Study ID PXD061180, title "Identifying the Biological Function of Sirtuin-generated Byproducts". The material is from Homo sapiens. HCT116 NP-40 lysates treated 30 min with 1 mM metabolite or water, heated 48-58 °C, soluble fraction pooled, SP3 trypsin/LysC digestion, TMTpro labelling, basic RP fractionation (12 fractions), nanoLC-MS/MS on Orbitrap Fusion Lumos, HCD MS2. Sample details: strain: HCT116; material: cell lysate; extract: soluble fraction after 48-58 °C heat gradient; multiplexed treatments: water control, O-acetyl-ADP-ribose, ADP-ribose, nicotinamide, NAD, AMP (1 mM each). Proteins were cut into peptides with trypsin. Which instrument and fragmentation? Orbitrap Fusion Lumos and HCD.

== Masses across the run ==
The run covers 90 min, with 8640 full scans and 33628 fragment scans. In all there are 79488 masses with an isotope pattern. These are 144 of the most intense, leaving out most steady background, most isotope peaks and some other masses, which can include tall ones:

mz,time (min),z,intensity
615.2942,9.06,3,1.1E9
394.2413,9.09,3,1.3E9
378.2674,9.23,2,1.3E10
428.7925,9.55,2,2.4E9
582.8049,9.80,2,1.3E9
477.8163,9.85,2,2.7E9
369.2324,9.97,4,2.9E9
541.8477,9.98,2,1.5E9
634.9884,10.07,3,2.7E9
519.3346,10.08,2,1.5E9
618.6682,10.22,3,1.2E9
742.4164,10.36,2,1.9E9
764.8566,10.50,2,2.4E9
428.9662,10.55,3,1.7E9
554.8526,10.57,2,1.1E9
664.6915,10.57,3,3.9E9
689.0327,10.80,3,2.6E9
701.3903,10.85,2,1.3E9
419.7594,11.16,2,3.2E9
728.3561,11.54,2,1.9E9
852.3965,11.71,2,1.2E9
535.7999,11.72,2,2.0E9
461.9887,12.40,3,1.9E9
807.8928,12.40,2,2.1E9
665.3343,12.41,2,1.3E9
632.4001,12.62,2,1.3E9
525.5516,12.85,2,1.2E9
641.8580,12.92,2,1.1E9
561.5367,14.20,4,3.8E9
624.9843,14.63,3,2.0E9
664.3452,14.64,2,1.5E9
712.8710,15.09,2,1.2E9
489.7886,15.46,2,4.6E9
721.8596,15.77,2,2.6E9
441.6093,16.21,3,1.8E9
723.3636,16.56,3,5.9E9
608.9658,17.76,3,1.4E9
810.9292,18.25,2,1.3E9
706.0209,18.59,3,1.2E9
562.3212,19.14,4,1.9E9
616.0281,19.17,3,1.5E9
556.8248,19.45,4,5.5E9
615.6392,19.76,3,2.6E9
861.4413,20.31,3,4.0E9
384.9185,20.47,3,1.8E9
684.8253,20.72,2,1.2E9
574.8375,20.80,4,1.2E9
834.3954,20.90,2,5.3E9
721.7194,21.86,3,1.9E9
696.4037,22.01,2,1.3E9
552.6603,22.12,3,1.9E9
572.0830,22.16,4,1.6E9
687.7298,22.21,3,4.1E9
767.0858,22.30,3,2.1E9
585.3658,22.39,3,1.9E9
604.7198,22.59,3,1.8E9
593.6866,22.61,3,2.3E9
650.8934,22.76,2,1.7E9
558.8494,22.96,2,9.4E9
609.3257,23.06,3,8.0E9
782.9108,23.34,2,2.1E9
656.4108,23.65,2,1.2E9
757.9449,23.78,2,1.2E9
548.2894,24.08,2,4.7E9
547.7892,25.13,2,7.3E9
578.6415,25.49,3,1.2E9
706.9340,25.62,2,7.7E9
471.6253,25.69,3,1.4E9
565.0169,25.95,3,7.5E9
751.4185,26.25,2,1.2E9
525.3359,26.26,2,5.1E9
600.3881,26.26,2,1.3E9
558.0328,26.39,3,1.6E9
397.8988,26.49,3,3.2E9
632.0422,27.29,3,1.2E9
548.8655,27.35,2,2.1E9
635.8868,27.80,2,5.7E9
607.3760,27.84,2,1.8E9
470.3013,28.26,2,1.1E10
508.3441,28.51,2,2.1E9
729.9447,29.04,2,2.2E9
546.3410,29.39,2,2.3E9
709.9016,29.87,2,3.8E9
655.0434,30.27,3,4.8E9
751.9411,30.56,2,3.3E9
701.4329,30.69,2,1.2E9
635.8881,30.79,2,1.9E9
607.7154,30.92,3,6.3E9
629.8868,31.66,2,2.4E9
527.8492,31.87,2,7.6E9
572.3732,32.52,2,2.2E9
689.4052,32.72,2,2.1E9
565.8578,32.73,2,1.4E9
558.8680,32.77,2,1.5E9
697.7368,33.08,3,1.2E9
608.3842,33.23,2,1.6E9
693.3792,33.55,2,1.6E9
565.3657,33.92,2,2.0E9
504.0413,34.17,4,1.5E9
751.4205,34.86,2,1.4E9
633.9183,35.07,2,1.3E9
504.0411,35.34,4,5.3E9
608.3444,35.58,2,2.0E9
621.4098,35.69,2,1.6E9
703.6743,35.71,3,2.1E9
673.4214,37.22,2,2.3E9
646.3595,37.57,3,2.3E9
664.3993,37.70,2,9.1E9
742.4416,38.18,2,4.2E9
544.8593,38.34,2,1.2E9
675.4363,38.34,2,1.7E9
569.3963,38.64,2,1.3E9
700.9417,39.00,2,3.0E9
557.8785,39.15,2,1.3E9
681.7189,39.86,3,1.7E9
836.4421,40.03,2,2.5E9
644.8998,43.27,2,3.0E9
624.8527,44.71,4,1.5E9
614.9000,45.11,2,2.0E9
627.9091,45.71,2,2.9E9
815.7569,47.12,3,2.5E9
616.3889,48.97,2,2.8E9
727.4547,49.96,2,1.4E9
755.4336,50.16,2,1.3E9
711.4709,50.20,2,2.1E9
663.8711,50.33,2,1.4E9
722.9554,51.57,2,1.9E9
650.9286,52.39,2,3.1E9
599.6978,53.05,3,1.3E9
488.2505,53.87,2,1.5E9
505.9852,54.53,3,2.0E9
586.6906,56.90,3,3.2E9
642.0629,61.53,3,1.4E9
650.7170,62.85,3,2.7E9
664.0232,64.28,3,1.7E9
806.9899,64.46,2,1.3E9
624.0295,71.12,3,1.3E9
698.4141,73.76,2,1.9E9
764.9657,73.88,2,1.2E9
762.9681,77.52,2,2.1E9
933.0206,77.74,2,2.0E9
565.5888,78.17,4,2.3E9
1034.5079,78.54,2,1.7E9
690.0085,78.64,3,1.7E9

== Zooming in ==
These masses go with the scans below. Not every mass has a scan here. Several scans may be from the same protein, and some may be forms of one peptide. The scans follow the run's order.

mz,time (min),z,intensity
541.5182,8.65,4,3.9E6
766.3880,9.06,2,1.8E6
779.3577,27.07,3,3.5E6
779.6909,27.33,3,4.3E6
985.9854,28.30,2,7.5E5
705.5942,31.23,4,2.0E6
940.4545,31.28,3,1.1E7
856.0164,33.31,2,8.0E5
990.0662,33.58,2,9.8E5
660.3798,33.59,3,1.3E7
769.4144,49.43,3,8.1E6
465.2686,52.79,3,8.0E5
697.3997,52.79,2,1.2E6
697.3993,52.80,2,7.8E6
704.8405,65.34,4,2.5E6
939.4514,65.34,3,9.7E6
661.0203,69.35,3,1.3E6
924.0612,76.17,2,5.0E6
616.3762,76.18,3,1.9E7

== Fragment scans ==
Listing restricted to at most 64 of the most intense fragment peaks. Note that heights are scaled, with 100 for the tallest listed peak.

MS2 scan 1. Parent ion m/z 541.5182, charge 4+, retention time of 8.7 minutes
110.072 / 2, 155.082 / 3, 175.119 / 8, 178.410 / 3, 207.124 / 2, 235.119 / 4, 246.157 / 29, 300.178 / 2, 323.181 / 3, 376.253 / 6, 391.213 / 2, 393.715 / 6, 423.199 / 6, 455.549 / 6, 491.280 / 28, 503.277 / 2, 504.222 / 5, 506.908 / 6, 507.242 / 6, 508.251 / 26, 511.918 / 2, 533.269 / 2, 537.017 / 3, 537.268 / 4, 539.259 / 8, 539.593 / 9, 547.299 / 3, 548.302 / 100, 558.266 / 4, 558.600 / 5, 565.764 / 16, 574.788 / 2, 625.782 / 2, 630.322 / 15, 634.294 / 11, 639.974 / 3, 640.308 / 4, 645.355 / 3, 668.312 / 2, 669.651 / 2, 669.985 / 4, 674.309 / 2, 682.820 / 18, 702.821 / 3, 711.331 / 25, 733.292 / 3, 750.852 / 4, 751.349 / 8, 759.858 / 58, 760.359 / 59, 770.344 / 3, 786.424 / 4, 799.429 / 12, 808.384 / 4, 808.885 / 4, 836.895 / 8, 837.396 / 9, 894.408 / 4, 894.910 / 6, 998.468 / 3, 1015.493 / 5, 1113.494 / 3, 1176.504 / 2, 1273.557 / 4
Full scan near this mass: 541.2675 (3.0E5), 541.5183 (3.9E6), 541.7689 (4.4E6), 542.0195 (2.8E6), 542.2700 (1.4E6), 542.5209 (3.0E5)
Suggested sequence: [+304.2071]-ADGPPGPHDGGDRPSAEAR 99%
Protein: TBC1 domain family member 10B (TBC1D10B, Q4KMP7)
Peak labels:
ion	m/z
y1	175.119
y2	246.157
y5	533.269
y6	630.322
y7	786.424
y7++	393.715
y10	1015.493
y10++	508.251
y11++	565.764
y12++	634.294
y12+++	423.199
y13++	682.820
y13+++	455.549
y14++	711.331
y15++	759.858
y15+++	506.908
y16++	808.384
y16+++	539.259
y17++	836.895
y17+++	558.266
y18++	894.408
b1	376.253
b2	491.280
b3	548.302
b4	645.355
b6	799.429
b9++	574.788
b13+++	511.918
b17+++	639.974
y10-NH3	998.468
y11-NH3	1113.494
y12-NH3++	625.782
y13-NH3++	674.309
y14-NH3++	702.821
y15-H2O++	750.852
y15-NH3++	751.349
p-H2O++++	537.017
p-NH3++++	537.268
int GP	155.082
int PH-CO	207.124
int PH	235.119
int PGPHD	504.222
immonium H	110.072
y15+++ iso1	507.242
y16+++ iso1	539.593
y17+++ iso1	558.600
b17+++ iso1	640.308
y15++ iso1	760.359
y16++ iso1	808.885
y17++ iso1	837.396
y18++ iso1	894.910

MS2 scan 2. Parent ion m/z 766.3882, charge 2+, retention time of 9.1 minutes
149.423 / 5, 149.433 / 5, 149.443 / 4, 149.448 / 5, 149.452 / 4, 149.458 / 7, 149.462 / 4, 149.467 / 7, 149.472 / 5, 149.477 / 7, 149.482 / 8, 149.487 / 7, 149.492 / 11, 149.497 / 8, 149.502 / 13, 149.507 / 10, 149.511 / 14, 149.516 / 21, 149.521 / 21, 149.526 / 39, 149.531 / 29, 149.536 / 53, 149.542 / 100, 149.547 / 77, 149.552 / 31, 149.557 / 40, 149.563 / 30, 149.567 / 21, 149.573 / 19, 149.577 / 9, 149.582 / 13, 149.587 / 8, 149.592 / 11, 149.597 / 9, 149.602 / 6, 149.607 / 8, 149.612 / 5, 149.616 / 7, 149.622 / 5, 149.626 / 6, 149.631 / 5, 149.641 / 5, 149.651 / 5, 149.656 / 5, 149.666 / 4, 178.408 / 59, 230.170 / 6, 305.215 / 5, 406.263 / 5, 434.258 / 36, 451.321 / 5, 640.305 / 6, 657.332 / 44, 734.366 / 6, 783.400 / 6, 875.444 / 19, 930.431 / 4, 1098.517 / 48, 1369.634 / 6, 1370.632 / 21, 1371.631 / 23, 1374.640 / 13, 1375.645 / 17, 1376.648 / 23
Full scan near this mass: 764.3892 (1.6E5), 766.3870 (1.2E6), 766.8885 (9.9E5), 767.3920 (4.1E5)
Suggested sequence: [+304.2071]-EPASGEPPSGSGR 60% or something else 40%
Protein: Flt3-interacting zinc finger protein 1 (FIZ1, Q96SL8), if the peptide is right
Peak labels:
ion	m/z
y7	657.332
y10	930.431
y12	1098.517
b1	434.258
b6	875.444
y7-NH3	640.305
a1	406.263
cleaved tag	305.215

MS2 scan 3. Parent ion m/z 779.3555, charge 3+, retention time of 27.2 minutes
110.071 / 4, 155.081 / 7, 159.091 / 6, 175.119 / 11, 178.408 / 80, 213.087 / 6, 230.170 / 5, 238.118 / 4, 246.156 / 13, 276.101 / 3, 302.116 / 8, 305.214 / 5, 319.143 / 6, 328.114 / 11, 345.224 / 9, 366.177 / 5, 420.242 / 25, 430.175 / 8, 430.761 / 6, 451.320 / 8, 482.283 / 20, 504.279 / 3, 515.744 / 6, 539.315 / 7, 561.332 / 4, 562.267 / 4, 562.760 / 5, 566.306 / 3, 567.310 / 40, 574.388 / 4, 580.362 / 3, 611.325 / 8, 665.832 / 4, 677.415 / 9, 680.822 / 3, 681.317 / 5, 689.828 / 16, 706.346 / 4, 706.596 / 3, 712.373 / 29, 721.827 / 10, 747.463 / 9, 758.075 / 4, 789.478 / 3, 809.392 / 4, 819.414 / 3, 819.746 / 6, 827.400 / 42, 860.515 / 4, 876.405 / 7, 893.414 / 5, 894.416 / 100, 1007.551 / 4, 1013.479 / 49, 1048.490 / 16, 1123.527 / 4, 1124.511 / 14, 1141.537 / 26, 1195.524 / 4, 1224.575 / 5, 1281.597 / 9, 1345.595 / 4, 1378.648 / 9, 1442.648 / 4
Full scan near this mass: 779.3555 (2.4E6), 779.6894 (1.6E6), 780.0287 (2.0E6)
Suggested sequence: [+304.2071]-DFPDDPGM[+15.9949]QWDTEHVAR 99%
Protein: N-acetylglucosaminyl-phosphatidylinositol de-N-acetylase (PIGL, Q9Y2B2)
Peak labels:
ion	m/z
y1	175.119
y2	246.156
y3	345.224
y4	482.283
y5	611.325
y6	712.373
y7	827.400
y8	1013.479
y9	1141.537
y11	1345.595
y12	1442.648
y12++	721.827
b1	420.242
b2	567.310
b5	894.416
b7	1048.490
b8	1195.524
y7-H2O	809.392
y9-H2O	1123.527
y9-NH3	1124.511
y9-H2O++	562.267
y9-NH3++	562.760
y10-CH4SO	1224.575
y11-CH4SO	1281.597
y12-CH4SO	1378.648
y12-CH4SO++	689.828
b5-H2O	876.405
a2	539.315
int PG	155.081
int PD	213.087
int M[+15.9949]Q	276.101
int PGM[+15.9949]	302.116
int PDD	328.114
int EHV	366.177
int QWD	430.175
immonium H	110.071
immonium W	159.091
cleaved tag	305.214

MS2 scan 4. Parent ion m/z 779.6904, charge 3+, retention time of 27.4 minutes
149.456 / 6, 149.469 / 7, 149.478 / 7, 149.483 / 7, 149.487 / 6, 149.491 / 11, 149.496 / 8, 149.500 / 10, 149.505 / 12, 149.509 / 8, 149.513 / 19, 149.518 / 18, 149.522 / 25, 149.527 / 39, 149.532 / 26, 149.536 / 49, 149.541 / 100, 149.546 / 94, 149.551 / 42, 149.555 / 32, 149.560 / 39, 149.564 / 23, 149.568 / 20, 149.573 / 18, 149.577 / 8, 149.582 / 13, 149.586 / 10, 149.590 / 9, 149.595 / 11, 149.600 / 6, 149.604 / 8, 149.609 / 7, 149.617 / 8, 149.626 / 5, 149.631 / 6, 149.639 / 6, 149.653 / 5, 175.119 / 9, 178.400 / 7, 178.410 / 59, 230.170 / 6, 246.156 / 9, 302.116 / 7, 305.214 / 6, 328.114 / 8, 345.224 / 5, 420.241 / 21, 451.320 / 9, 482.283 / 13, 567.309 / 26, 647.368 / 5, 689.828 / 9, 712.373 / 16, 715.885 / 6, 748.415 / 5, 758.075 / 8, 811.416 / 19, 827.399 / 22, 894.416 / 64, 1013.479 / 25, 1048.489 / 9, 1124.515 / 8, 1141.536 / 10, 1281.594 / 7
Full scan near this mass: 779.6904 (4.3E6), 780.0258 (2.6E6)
Suggested sequence: [+304.2071]-DFPDDPGM[+15.9949]QWDTEHVAR picked at isotope +1 98%
Protein: N-acetylglucosaminyl-phosphatidylinositol de-N-acetylase (PIGL, Q9Y2B2)
Peak labels:
ion	m/z
y1	175.119
y2	246.156
y3	345.224
y4	482.283
y6	712.373
y7	827.399
y8	1013.479
y9	1141.536
b1	420.241
b2	567.309
b5	894.416
b7	1048.489
y9-NH3	1124.515
y11-CH4SO	1281.594
int PGM[+15.9949]	302.116
int PDD	328.114
cleaved tag	305.214

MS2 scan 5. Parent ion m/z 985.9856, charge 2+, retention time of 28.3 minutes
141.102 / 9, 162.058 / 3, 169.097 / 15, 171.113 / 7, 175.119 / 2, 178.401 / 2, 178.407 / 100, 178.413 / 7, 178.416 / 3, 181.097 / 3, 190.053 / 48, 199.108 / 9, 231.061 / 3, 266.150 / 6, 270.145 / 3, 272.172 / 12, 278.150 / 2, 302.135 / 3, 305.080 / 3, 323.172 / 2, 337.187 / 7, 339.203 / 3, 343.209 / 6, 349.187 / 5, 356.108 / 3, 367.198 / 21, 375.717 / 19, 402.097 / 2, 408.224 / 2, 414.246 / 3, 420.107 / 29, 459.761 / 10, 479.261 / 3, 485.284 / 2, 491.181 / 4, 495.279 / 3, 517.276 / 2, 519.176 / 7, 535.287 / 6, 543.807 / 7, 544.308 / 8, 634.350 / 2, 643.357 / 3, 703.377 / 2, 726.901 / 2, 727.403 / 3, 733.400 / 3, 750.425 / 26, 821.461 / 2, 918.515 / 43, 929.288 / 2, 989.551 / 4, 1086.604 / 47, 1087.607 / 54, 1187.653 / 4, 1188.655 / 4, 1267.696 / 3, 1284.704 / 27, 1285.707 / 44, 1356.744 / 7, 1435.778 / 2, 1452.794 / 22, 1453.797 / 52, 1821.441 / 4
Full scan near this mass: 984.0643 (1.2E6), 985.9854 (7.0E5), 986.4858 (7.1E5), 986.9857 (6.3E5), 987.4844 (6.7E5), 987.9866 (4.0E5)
Suggested sequence: [+42.0106]-M[+15.9949]DDVPAPTPAPAPPAAAAPR 99%
Protein: Flt3-interacting zinc finger protein 1 (FIZ1, Q96SL8)
Peak labels:
ion	m/z
y1	175.119
y2	272.172
y3	343.209
y4	414.246
y5	485.284
y8	750.425
y9	821.461
y10	918.515
y10++	459.761
y11	989.551
y11++	495.279
y12	1086.604
y12++	543.807
y13	1187.653
y14	1284.704
y16	1452.794
y16++	726.901
b1	190.053
b2	305.080
b3	420.107
b4	519.176
y8-NH3	733.400
y12-NH3++	535.287
y16-NH3	1435.778
b3-CH4SO	356.108
b3-H2O	402.097
a1	162.058
a4	491.181
int PA-CO	141.102
int PA	169.097
int PT-CO	171.113
int PT-H2O	181.097
int PT	199.108
int DD	231.061
int PAP	266.150
int APT	270.145
int PAPA	337.187
int PAPT	367.198
int PPAAA	408.224
int PPAAAA	479.261
y12++ iso1	544.308
y16++ iso1	727.403
y12 iso1	1087.607
y13 iso1	1188.655

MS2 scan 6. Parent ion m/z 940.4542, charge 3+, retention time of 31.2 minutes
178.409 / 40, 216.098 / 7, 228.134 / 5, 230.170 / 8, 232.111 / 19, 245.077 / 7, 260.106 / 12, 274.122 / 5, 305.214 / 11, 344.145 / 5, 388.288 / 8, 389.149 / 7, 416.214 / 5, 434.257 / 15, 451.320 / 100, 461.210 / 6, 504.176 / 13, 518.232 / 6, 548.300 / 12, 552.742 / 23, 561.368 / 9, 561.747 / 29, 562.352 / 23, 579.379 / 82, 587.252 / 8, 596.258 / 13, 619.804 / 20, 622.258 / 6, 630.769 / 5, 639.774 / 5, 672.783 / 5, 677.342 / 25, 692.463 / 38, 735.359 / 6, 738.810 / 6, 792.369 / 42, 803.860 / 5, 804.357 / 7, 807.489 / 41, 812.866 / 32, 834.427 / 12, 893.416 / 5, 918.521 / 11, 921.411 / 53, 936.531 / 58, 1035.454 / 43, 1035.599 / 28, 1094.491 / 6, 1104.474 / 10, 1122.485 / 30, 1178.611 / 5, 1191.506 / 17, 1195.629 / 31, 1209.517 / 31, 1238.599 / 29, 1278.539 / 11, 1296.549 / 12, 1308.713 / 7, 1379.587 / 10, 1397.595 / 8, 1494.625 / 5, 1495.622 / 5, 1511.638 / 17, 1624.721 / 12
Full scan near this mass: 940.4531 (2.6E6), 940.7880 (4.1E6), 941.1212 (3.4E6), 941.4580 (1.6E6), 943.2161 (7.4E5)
Suggested sequence: [+304.2071]-ENEDENSSSTNLC[+57.0215]VEDLQK[+304.2071] 99%
Protein: Lymphoid-specific helicase (HELLS, Q9NRZ9)
Peak labels:
ion	m/z
y1	451.320
y2	579.379
y3	692.463
y4	807.489
y5	936.531
y6	1035.599
y7	1195.629
y8	1308.713
b1	434.257
b2	548.300
b3	677.342
b4	792.369
b5	921.411
b6	1035.454
b7	1122.485
b8	1209.517
b9	1296.549
b10	1397.595
b11	1511.638
b12	1624.721
y2-H2O	561.368
y2-NH3	562.352
y5-H2O	918.521
y7-NH3	1178.611
b7-H2O	1104.474
b8-H2O	1191.506
b9-H2O	1278.539
b10-H2O	1379.587
b11-NH3	1494.625
a5	893.416
a7	1094.491
int TN	216.098
int NL	228.134
int C[+57.0215]V-CO	232.111
int ED	245.077
int C[+57.0215]V	260.106
int LC[+57.0215]	274.122
int VED	344.145
int C[+57.0215]VE	389.149
int STNL	416.214
int C[+57.0215]VED	504.176
cleaved tag	305.214
b11-NH3 iso1	1495.622

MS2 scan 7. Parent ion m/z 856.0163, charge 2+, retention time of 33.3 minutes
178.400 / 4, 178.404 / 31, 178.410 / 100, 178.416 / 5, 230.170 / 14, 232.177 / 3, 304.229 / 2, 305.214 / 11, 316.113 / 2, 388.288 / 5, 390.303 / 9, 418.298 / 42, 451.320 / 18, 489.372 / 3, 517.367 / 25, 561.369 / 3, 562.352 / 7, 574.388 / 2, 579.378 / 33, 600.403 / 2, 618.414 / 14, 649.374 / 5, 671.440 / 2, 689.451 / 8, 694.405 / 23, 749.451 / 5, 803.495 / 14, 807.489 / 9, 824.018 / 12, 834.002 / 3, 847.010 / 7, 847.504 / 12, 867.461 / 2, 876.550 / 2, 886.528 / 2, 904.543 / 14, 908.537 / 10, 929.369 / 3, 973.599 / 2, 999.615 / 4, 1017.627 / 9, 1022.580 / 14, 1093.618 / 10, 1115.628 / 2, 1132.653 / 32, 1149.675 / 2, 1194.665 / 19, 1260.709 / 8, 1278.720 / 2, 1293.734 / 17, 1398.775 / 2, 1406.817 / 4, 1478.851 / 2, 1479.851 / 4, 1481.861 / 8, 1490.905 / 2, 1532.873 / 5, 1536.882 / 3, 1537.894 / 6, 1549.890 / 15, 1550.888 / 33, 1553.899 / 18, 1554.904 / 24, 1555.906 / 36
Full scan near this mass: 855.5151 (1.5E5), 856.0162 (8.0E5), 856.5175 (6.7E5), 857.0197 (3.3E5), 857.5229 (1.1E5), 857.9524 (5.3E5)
Suggested sequence: [+304.2071]-LVTANTIDQK[+304.2071] 99%
Protein: Lymphoid-specific helicase (HELLS, Q9NRZ9)
Peak labels:
ion	m/z
y1	451.320
y2	579.378
y3	694.405
y4	807.489
y5	908.537
y6	1022.580
y7	1093.618
y8	1194.665
y9	1293.734
b1	418.298
b2	517.367
b3	618.414
b4	689.451
b5	803.495
b6	904.543
b7	1017.627
b8	1132.653
b9	1260.709
y2-H2O	561.369
y2-NH3	562.352
b3-H2O	600.403
b4-H2O	671.440
b6-H2O	886.528
b7-H2O	999.615
b8-NH3	1115.628
a1	390.303
a2	489.372
a6	876.550
p-H2O++	847.010
p-NH3++	847.504
cleaved tag	305.214

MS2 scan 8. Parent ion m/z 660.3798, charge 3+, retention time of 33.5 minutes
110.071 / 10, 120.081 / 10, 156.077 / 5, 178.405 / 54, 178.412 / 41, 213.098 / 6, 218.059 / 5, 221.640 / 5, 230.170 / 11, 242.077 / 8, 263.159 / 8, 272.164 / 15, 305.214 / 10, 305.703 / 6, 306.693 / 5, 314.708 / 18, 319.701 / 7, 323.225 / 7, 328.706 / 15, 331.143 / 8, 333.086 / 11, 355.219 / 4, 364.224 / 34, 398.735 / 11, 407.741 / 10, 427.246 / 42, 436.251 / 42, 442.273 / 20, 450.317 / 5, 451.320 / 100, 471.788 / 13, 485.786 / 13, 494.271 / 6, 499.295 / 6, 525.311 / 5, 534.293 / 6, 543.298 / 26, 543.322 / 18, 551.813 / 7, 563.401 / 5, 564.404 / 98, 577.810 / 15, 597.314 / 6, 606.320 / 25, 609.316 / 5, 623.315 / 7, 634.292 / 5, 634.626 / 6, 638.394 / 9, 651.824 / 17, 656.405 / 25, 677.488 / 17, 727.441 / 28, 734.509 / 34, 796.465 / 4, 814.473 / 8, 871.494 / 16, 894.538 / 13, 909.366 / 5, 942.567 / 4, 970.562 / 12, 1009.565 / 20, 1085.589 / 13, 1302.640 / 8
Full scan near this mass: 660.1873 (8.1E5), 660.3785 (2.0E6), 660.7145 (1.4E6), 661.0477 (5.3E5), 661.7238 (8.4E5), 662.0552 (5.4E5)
Suggested sequence: [+304.2071]-HTIASGVDC[+57.0215]GLLK[+304.2071] 99%
Protein: Suppressor APC domain-containing protein 2 (SAPCD2, Q86UD0)
Peak labels:
ion	m/z
y1	451.320
y2	564.404
y3	677.488
y4	734.509
y5	894.538
y6	1009.565
b1	442.273
b1++	221.640
b2	543.322
b2++	272.164
b3	656.405
b3++	328.706
b4	727.441
b4++	364.224
b5	814.473
b5++	407.741
b6	871.494
b6++	436.251
b7	970.562
b7++	485.786
b8	1085.589
b8++	543.298
b9++	623.315
b10	1302.640
b10++	651.824
b2-H2O	525.311
b2-H2O++	263.159
b3-H2O	638.394
b3-H2O++	319.701
b4-H2O++	355.219
b5-H2O	796.465
b5-H2O++	398.735
b6-H2O++	427.246
b8-H2O++	534.293
a7	942.567
int C[+57.0215]G	218.059
int C[+57.0215]GL	331.143
int DC[+57.0215]G	333.086
immonium H	110.071
cleaved tag	305.214

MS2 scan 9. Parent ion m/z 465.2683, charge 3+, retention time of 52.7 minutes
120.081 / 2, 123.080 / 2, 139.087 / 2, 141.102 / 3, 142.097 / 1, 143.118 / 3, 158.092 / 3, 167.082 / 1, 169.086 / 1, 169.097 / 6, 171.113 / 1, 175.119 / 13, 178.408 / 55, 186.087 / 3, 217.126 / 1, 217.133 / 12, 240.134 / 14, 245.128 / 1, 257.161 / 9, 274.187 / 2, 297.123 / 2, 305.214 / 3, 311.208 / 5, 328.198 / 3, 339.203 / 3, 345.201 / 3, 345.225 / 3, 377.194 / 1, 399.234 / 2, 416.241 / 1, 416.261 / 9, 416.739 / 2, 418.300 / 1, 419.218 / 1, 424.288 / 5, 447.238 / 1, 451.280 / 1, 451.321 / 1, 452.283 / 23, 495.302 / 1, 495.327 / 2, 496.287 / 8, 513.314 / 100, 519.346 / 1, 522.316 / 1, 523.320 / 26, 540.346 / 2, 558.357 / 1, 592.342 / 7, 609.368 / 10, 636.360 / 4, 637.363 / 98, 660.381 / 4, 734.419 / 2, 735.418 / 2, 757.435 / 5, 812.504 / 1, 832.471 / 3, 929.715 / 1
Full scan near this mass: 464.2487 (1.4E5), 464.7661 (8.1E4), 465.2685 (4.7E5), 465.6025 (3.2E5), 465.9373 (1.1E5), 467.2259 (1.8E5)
Suggested sequence: [+304.2071]-FANPFPAAVR 99%
Protein: Propionyl-CoA carboxylase beta chain, mitochondrial (PCCB, P05166)
Peak labels:
ion	m/z
y1	175.119
y2	274.187
y3	345.225
y4	416.261
y5	513.314
y5++	257.161
y6	660.381
y7	757.435
b1	452.283
b2	523.320
b3	637.363
b4	734.419
y1-NH3	158.092
y3-NH3	328.198
y4-NH3	399.234
y5-NH3	496.287
a1	424.288
a2	495.327
a3	609.368
int PA-CO	141.102
int AV-CO	143.118
int PA	169.097
int AV	171.113
int AN	186.087
int PF-CO	217.133
int PAA	240.134
int PF	245.128
int PAAV	339.203
immonium F	120.081
cleaved tag	305.214

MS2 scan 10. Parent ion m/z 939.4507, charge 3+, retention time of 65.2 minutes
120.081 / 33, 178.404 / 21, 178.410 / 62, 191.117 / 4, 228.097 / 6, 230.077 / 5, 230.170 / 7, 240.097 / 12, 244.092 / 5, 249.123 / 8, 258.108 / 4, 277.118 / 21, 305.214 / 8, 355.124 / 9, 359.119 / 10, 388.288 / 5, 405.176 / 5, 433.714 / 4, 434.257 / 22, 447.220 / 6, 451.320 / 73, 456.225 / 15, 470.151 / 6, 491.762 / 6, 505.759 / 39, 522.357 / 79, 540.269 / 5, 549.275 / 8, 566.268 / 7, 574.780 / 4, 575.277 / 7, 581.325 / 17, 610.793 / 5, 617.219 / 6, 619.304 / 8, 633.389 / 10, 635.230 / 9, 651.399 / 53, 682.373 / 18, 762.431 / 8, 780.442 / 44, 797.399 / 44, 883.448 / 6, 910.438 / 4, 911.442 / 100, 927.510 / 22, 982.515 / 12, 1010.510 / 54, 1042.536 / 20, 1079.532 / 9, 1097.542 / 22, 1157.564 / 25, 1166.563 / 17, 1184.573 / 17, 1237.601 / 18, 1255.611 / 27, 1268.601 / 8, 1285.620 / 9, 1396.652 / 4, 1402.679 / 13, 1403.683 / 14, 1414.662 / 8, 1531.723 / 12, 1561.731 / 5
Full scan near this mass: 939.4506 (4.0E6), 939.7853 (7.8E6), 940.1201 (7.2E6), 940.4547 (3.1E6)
Suggested sequence: [+304.2071]-EFTDNVSSAFEQDDFEEAK[+304.2071] 99%
Protein: Iron-sulfur cluster co-chaperone protein HscB (HSCB, Q8IWL3)
Peak labels:
ion	m/z
y1	451.320
y2	522.357
y3	651.399
y4	780.442
y5	927.510
y6	1042.536
y7	1157.564
y8	1285.620
y9	1414.662
y10	1561.731
b1	434.257
b2	581.325
b3	682.373
b4	797.399
b5	911.442
b6	1010.510
b7	1097.542
b8	1184.573
b9	1255.611
b10	1402.679
b11	1531.723
y3-H2O	633.389
y4-H2O	762.431
y8-NH3	1268.601
y9-H2O	1396.652
b7-H2O	1079.532
b8-H2O	1166.563
b9-H2O	1237.601
a5	883.448
a6	982.515
int DN	230.077
int EQ-H2O	240.097
int QD	244.092
int FT	249.123
int EQ	258.108
int FE	277.118
int QDD	359.119
int FEQ	405.176
immonium F	120.081
cleaved tag	305.214
b10 iso1	1403.683

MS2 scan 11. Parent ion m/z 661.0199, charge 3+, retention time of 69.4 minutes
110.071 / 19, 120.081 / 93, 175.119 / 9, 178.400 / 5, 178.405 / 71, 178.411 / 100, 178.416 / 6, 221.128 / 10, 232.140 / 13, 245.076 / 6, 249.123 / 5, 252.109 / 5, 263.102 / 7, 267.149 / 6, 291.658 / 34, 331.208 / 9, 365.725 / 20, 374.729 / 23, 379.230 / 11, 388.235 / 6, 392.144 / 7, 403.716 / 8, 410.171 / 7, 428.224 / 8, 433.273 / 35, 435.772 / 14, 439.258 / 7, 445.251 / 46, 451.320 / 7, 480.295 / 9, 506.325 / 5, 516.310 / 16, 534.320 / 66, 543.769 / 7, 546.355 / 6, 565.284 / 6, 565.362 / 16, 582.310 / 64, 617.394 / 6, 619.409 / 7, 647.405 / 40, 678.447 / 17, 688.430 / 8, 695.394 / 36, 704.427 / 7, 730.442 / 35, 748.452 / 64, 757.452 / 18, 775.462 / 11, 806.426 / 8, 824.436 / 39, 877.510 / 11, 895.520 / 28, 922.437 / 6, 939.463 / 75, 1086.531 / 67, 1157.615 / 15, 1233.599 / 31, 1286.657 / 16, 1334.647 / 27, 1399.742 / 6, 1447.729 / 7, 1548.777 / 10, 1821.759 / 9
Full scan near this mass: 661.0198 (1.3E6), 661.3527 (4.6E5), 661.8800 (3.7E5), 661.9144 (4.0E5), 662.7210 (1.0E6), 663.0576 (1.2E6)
Suggested sequence: [+304.2071]-QTLTFFDELHNVGR 99%
Protein: Protein MIS12 homolog (MIS12, Q9H081)
Peak labels:
ion	m/z
y1	175.119
y2	232.140
y3	331.208
y4	445.251
y5	582.310
y5++	291.658
y6	695.394
y7	824.436
y8	939.463
y9	1086.531
y9++	543.769
y10	1233.599
y11	1334.647
y12	1447.729
y13	1548.777
b1	433.273
b2	534.320
b3	647.405
b4	748.452
b5	895.520
b7	1157.615
b8	1286.657
b9	1399.742
y4-NH3	428.224
y5-NH3	565.284
y7-H2O	806.426
y7-H2O++	403.716
y8-NH3	922.437
b2-H2O	516.310
b4-H2O	730.442
b5-H2O	877.510
a2	506.325
a3	619.409
int TF-CO	221.128
int DE	245.076
int TF	249.123
int HN	252.109
int FD	263.102
int FDE	392.144
int FFD	410.171
immonium H	110.071
immonium F	120.081

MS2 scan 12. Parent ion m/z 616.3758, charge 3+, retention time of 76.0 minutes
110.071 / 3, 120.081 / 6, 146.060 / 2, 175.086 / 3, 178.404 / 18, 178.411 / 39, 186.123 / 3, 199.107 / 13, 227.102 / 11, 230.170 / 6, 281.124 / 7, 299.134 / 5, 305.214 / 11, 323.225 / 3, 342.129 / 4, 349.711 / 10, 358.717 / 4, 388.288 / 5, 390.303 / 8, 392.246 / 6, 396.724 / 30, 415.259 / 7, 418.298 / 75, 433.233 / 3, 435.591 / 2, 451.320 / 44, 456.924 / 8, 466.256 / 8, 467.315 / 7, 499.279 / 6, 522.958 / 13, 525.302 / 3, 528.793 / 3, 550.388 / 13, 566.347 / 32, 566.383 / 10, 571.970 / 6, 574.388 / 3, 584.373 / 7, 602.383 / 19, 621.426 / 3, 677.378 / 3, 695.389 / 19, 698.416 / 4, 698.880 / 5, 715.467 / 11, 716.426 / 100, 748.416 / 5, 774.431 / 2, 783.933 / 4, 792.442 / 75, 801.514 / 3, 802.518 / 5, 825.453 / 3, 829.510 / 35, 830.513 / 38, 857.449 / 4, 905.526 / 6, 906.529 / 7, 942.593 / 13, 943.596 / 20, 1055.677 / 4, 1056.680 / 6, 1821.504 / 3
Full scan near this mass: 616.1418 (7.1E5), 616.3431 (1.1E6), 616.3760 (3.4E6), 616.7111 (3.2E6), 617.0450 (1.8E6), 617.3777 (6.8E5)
Suggested sequence: [+304.2071]-IPSNILLPEDK[+304.2071] 99%
Protein: Protein MIS12 homolog (MIS12, Q9H081)
Peak labels:
ion	m/z
y1	451.320
y2	566.347
y3	695.389
y4	792.442
y4++	396.724
y5	905.526
b1	418.298
b3	602.383
b4	716.426
b5	829.510
b6	942.593
b7	1055.677
y3-H2O	677.378
y4-H2O	774.431
b3-H2O	584.373
b4-H2O	698.416
a1	390.303
a3	574.388
a5	801.514
int PE-CO	199.107
int PE	227.102
int PSN-H2O	281.124
int PSN	299.134
int PED	342.129
int PSNIL	525.302
cleaved tag	305.214
y5 iso1	906.529

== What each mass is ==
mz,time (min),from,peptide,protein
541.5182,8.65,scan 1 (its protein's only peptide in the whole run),[+304.2071]-ADGPPGPHDGGDRPSAEAR,TBC1D10B (rests on one peptide)
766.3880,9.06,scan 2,[+304.2071]-EPASGEPPSGSGR (uncertain),"FIZ1, if the peptide is right"
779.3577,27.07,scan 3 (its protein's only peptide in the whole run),[+304.2071]-DFPDDPGM[+15.9949]QWDTEHVAR,PIGL (rests on one peptide)
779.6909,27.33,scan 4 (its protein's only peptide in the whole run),[+304.2071]-DFPDDPGM[+15.9949]QWDTEHVAR picked at isotope +1,PIGL (rests on one peptide)
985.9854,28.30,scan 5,[+42.0106]-M[+15.9949]DDVPAPTPAPAPPAAAAPR,FIZ1
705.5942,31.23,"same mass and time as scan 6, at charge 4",[+304.2071]-ENEDENSSSTNLC[+57.0215]VEDLQK[+304.2071],HELLS
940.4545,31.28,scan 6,[+304.2071]-ENEDENSSSTNLC[+57.0215]VEDLQK[+304.2071],HELLS
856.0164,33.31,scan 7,[+304.2071]-LVTANTIDQK[+304.2071],HELLS
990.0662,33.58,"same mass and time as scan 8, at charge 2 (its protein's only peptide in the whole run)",[+304.2071]-HTIASGVDC[+57.0215]GLLK[+304.2071],SAPCD2 (rests on one peptide)
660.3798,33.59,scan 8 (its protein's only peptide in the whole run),[+304.2071]-HTIASGVDC[+57.0215]GLLK[+304.2071],SAPCD2 (rests on one peptide)
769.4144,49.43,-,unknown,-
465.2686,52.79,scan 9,[+304.2071]-FANPFPAAVR,PCCB
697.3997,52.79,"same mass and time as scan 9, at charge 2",[+304.2071]-FANPFPAAVR,PCCB
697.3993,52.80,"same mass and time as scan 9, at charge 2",[+304.2071]-FANPFPAAVR,PCCB
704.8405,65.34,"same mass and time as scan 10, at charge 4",[+304.2071]-EFTDNVSSAFEQDDFEEAK[+304.2071],HSCB
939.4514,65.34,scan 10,[+304.2071]-EFTDNVSSAFEQDDFEEAK[+304.2071],HSCB
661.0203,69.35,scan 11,[+304.2071]-QTLTFFDELHNVGR,MIS12
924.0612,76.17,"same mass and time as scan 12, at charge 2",[+304.2071]-IPSNILLPEDK[+304.2071],MIS12
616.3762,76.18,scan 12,[+304.2071]-IPSNILLPEDK[+304.2071],MIS12

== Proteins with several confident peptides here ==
- Scans 6 and 7: 2 peptides of Lymphoid-specific helicase (HELLS, Q9NRZ9). These scans cover residues 157-175 and 722-731 of its 838 residues.
- Scans 11 and 12: 2 peptides of Protein MIS12 homolog (MIS12, Q9H081). These scans cover residues 93-103 and 154-167 of its 205 residues.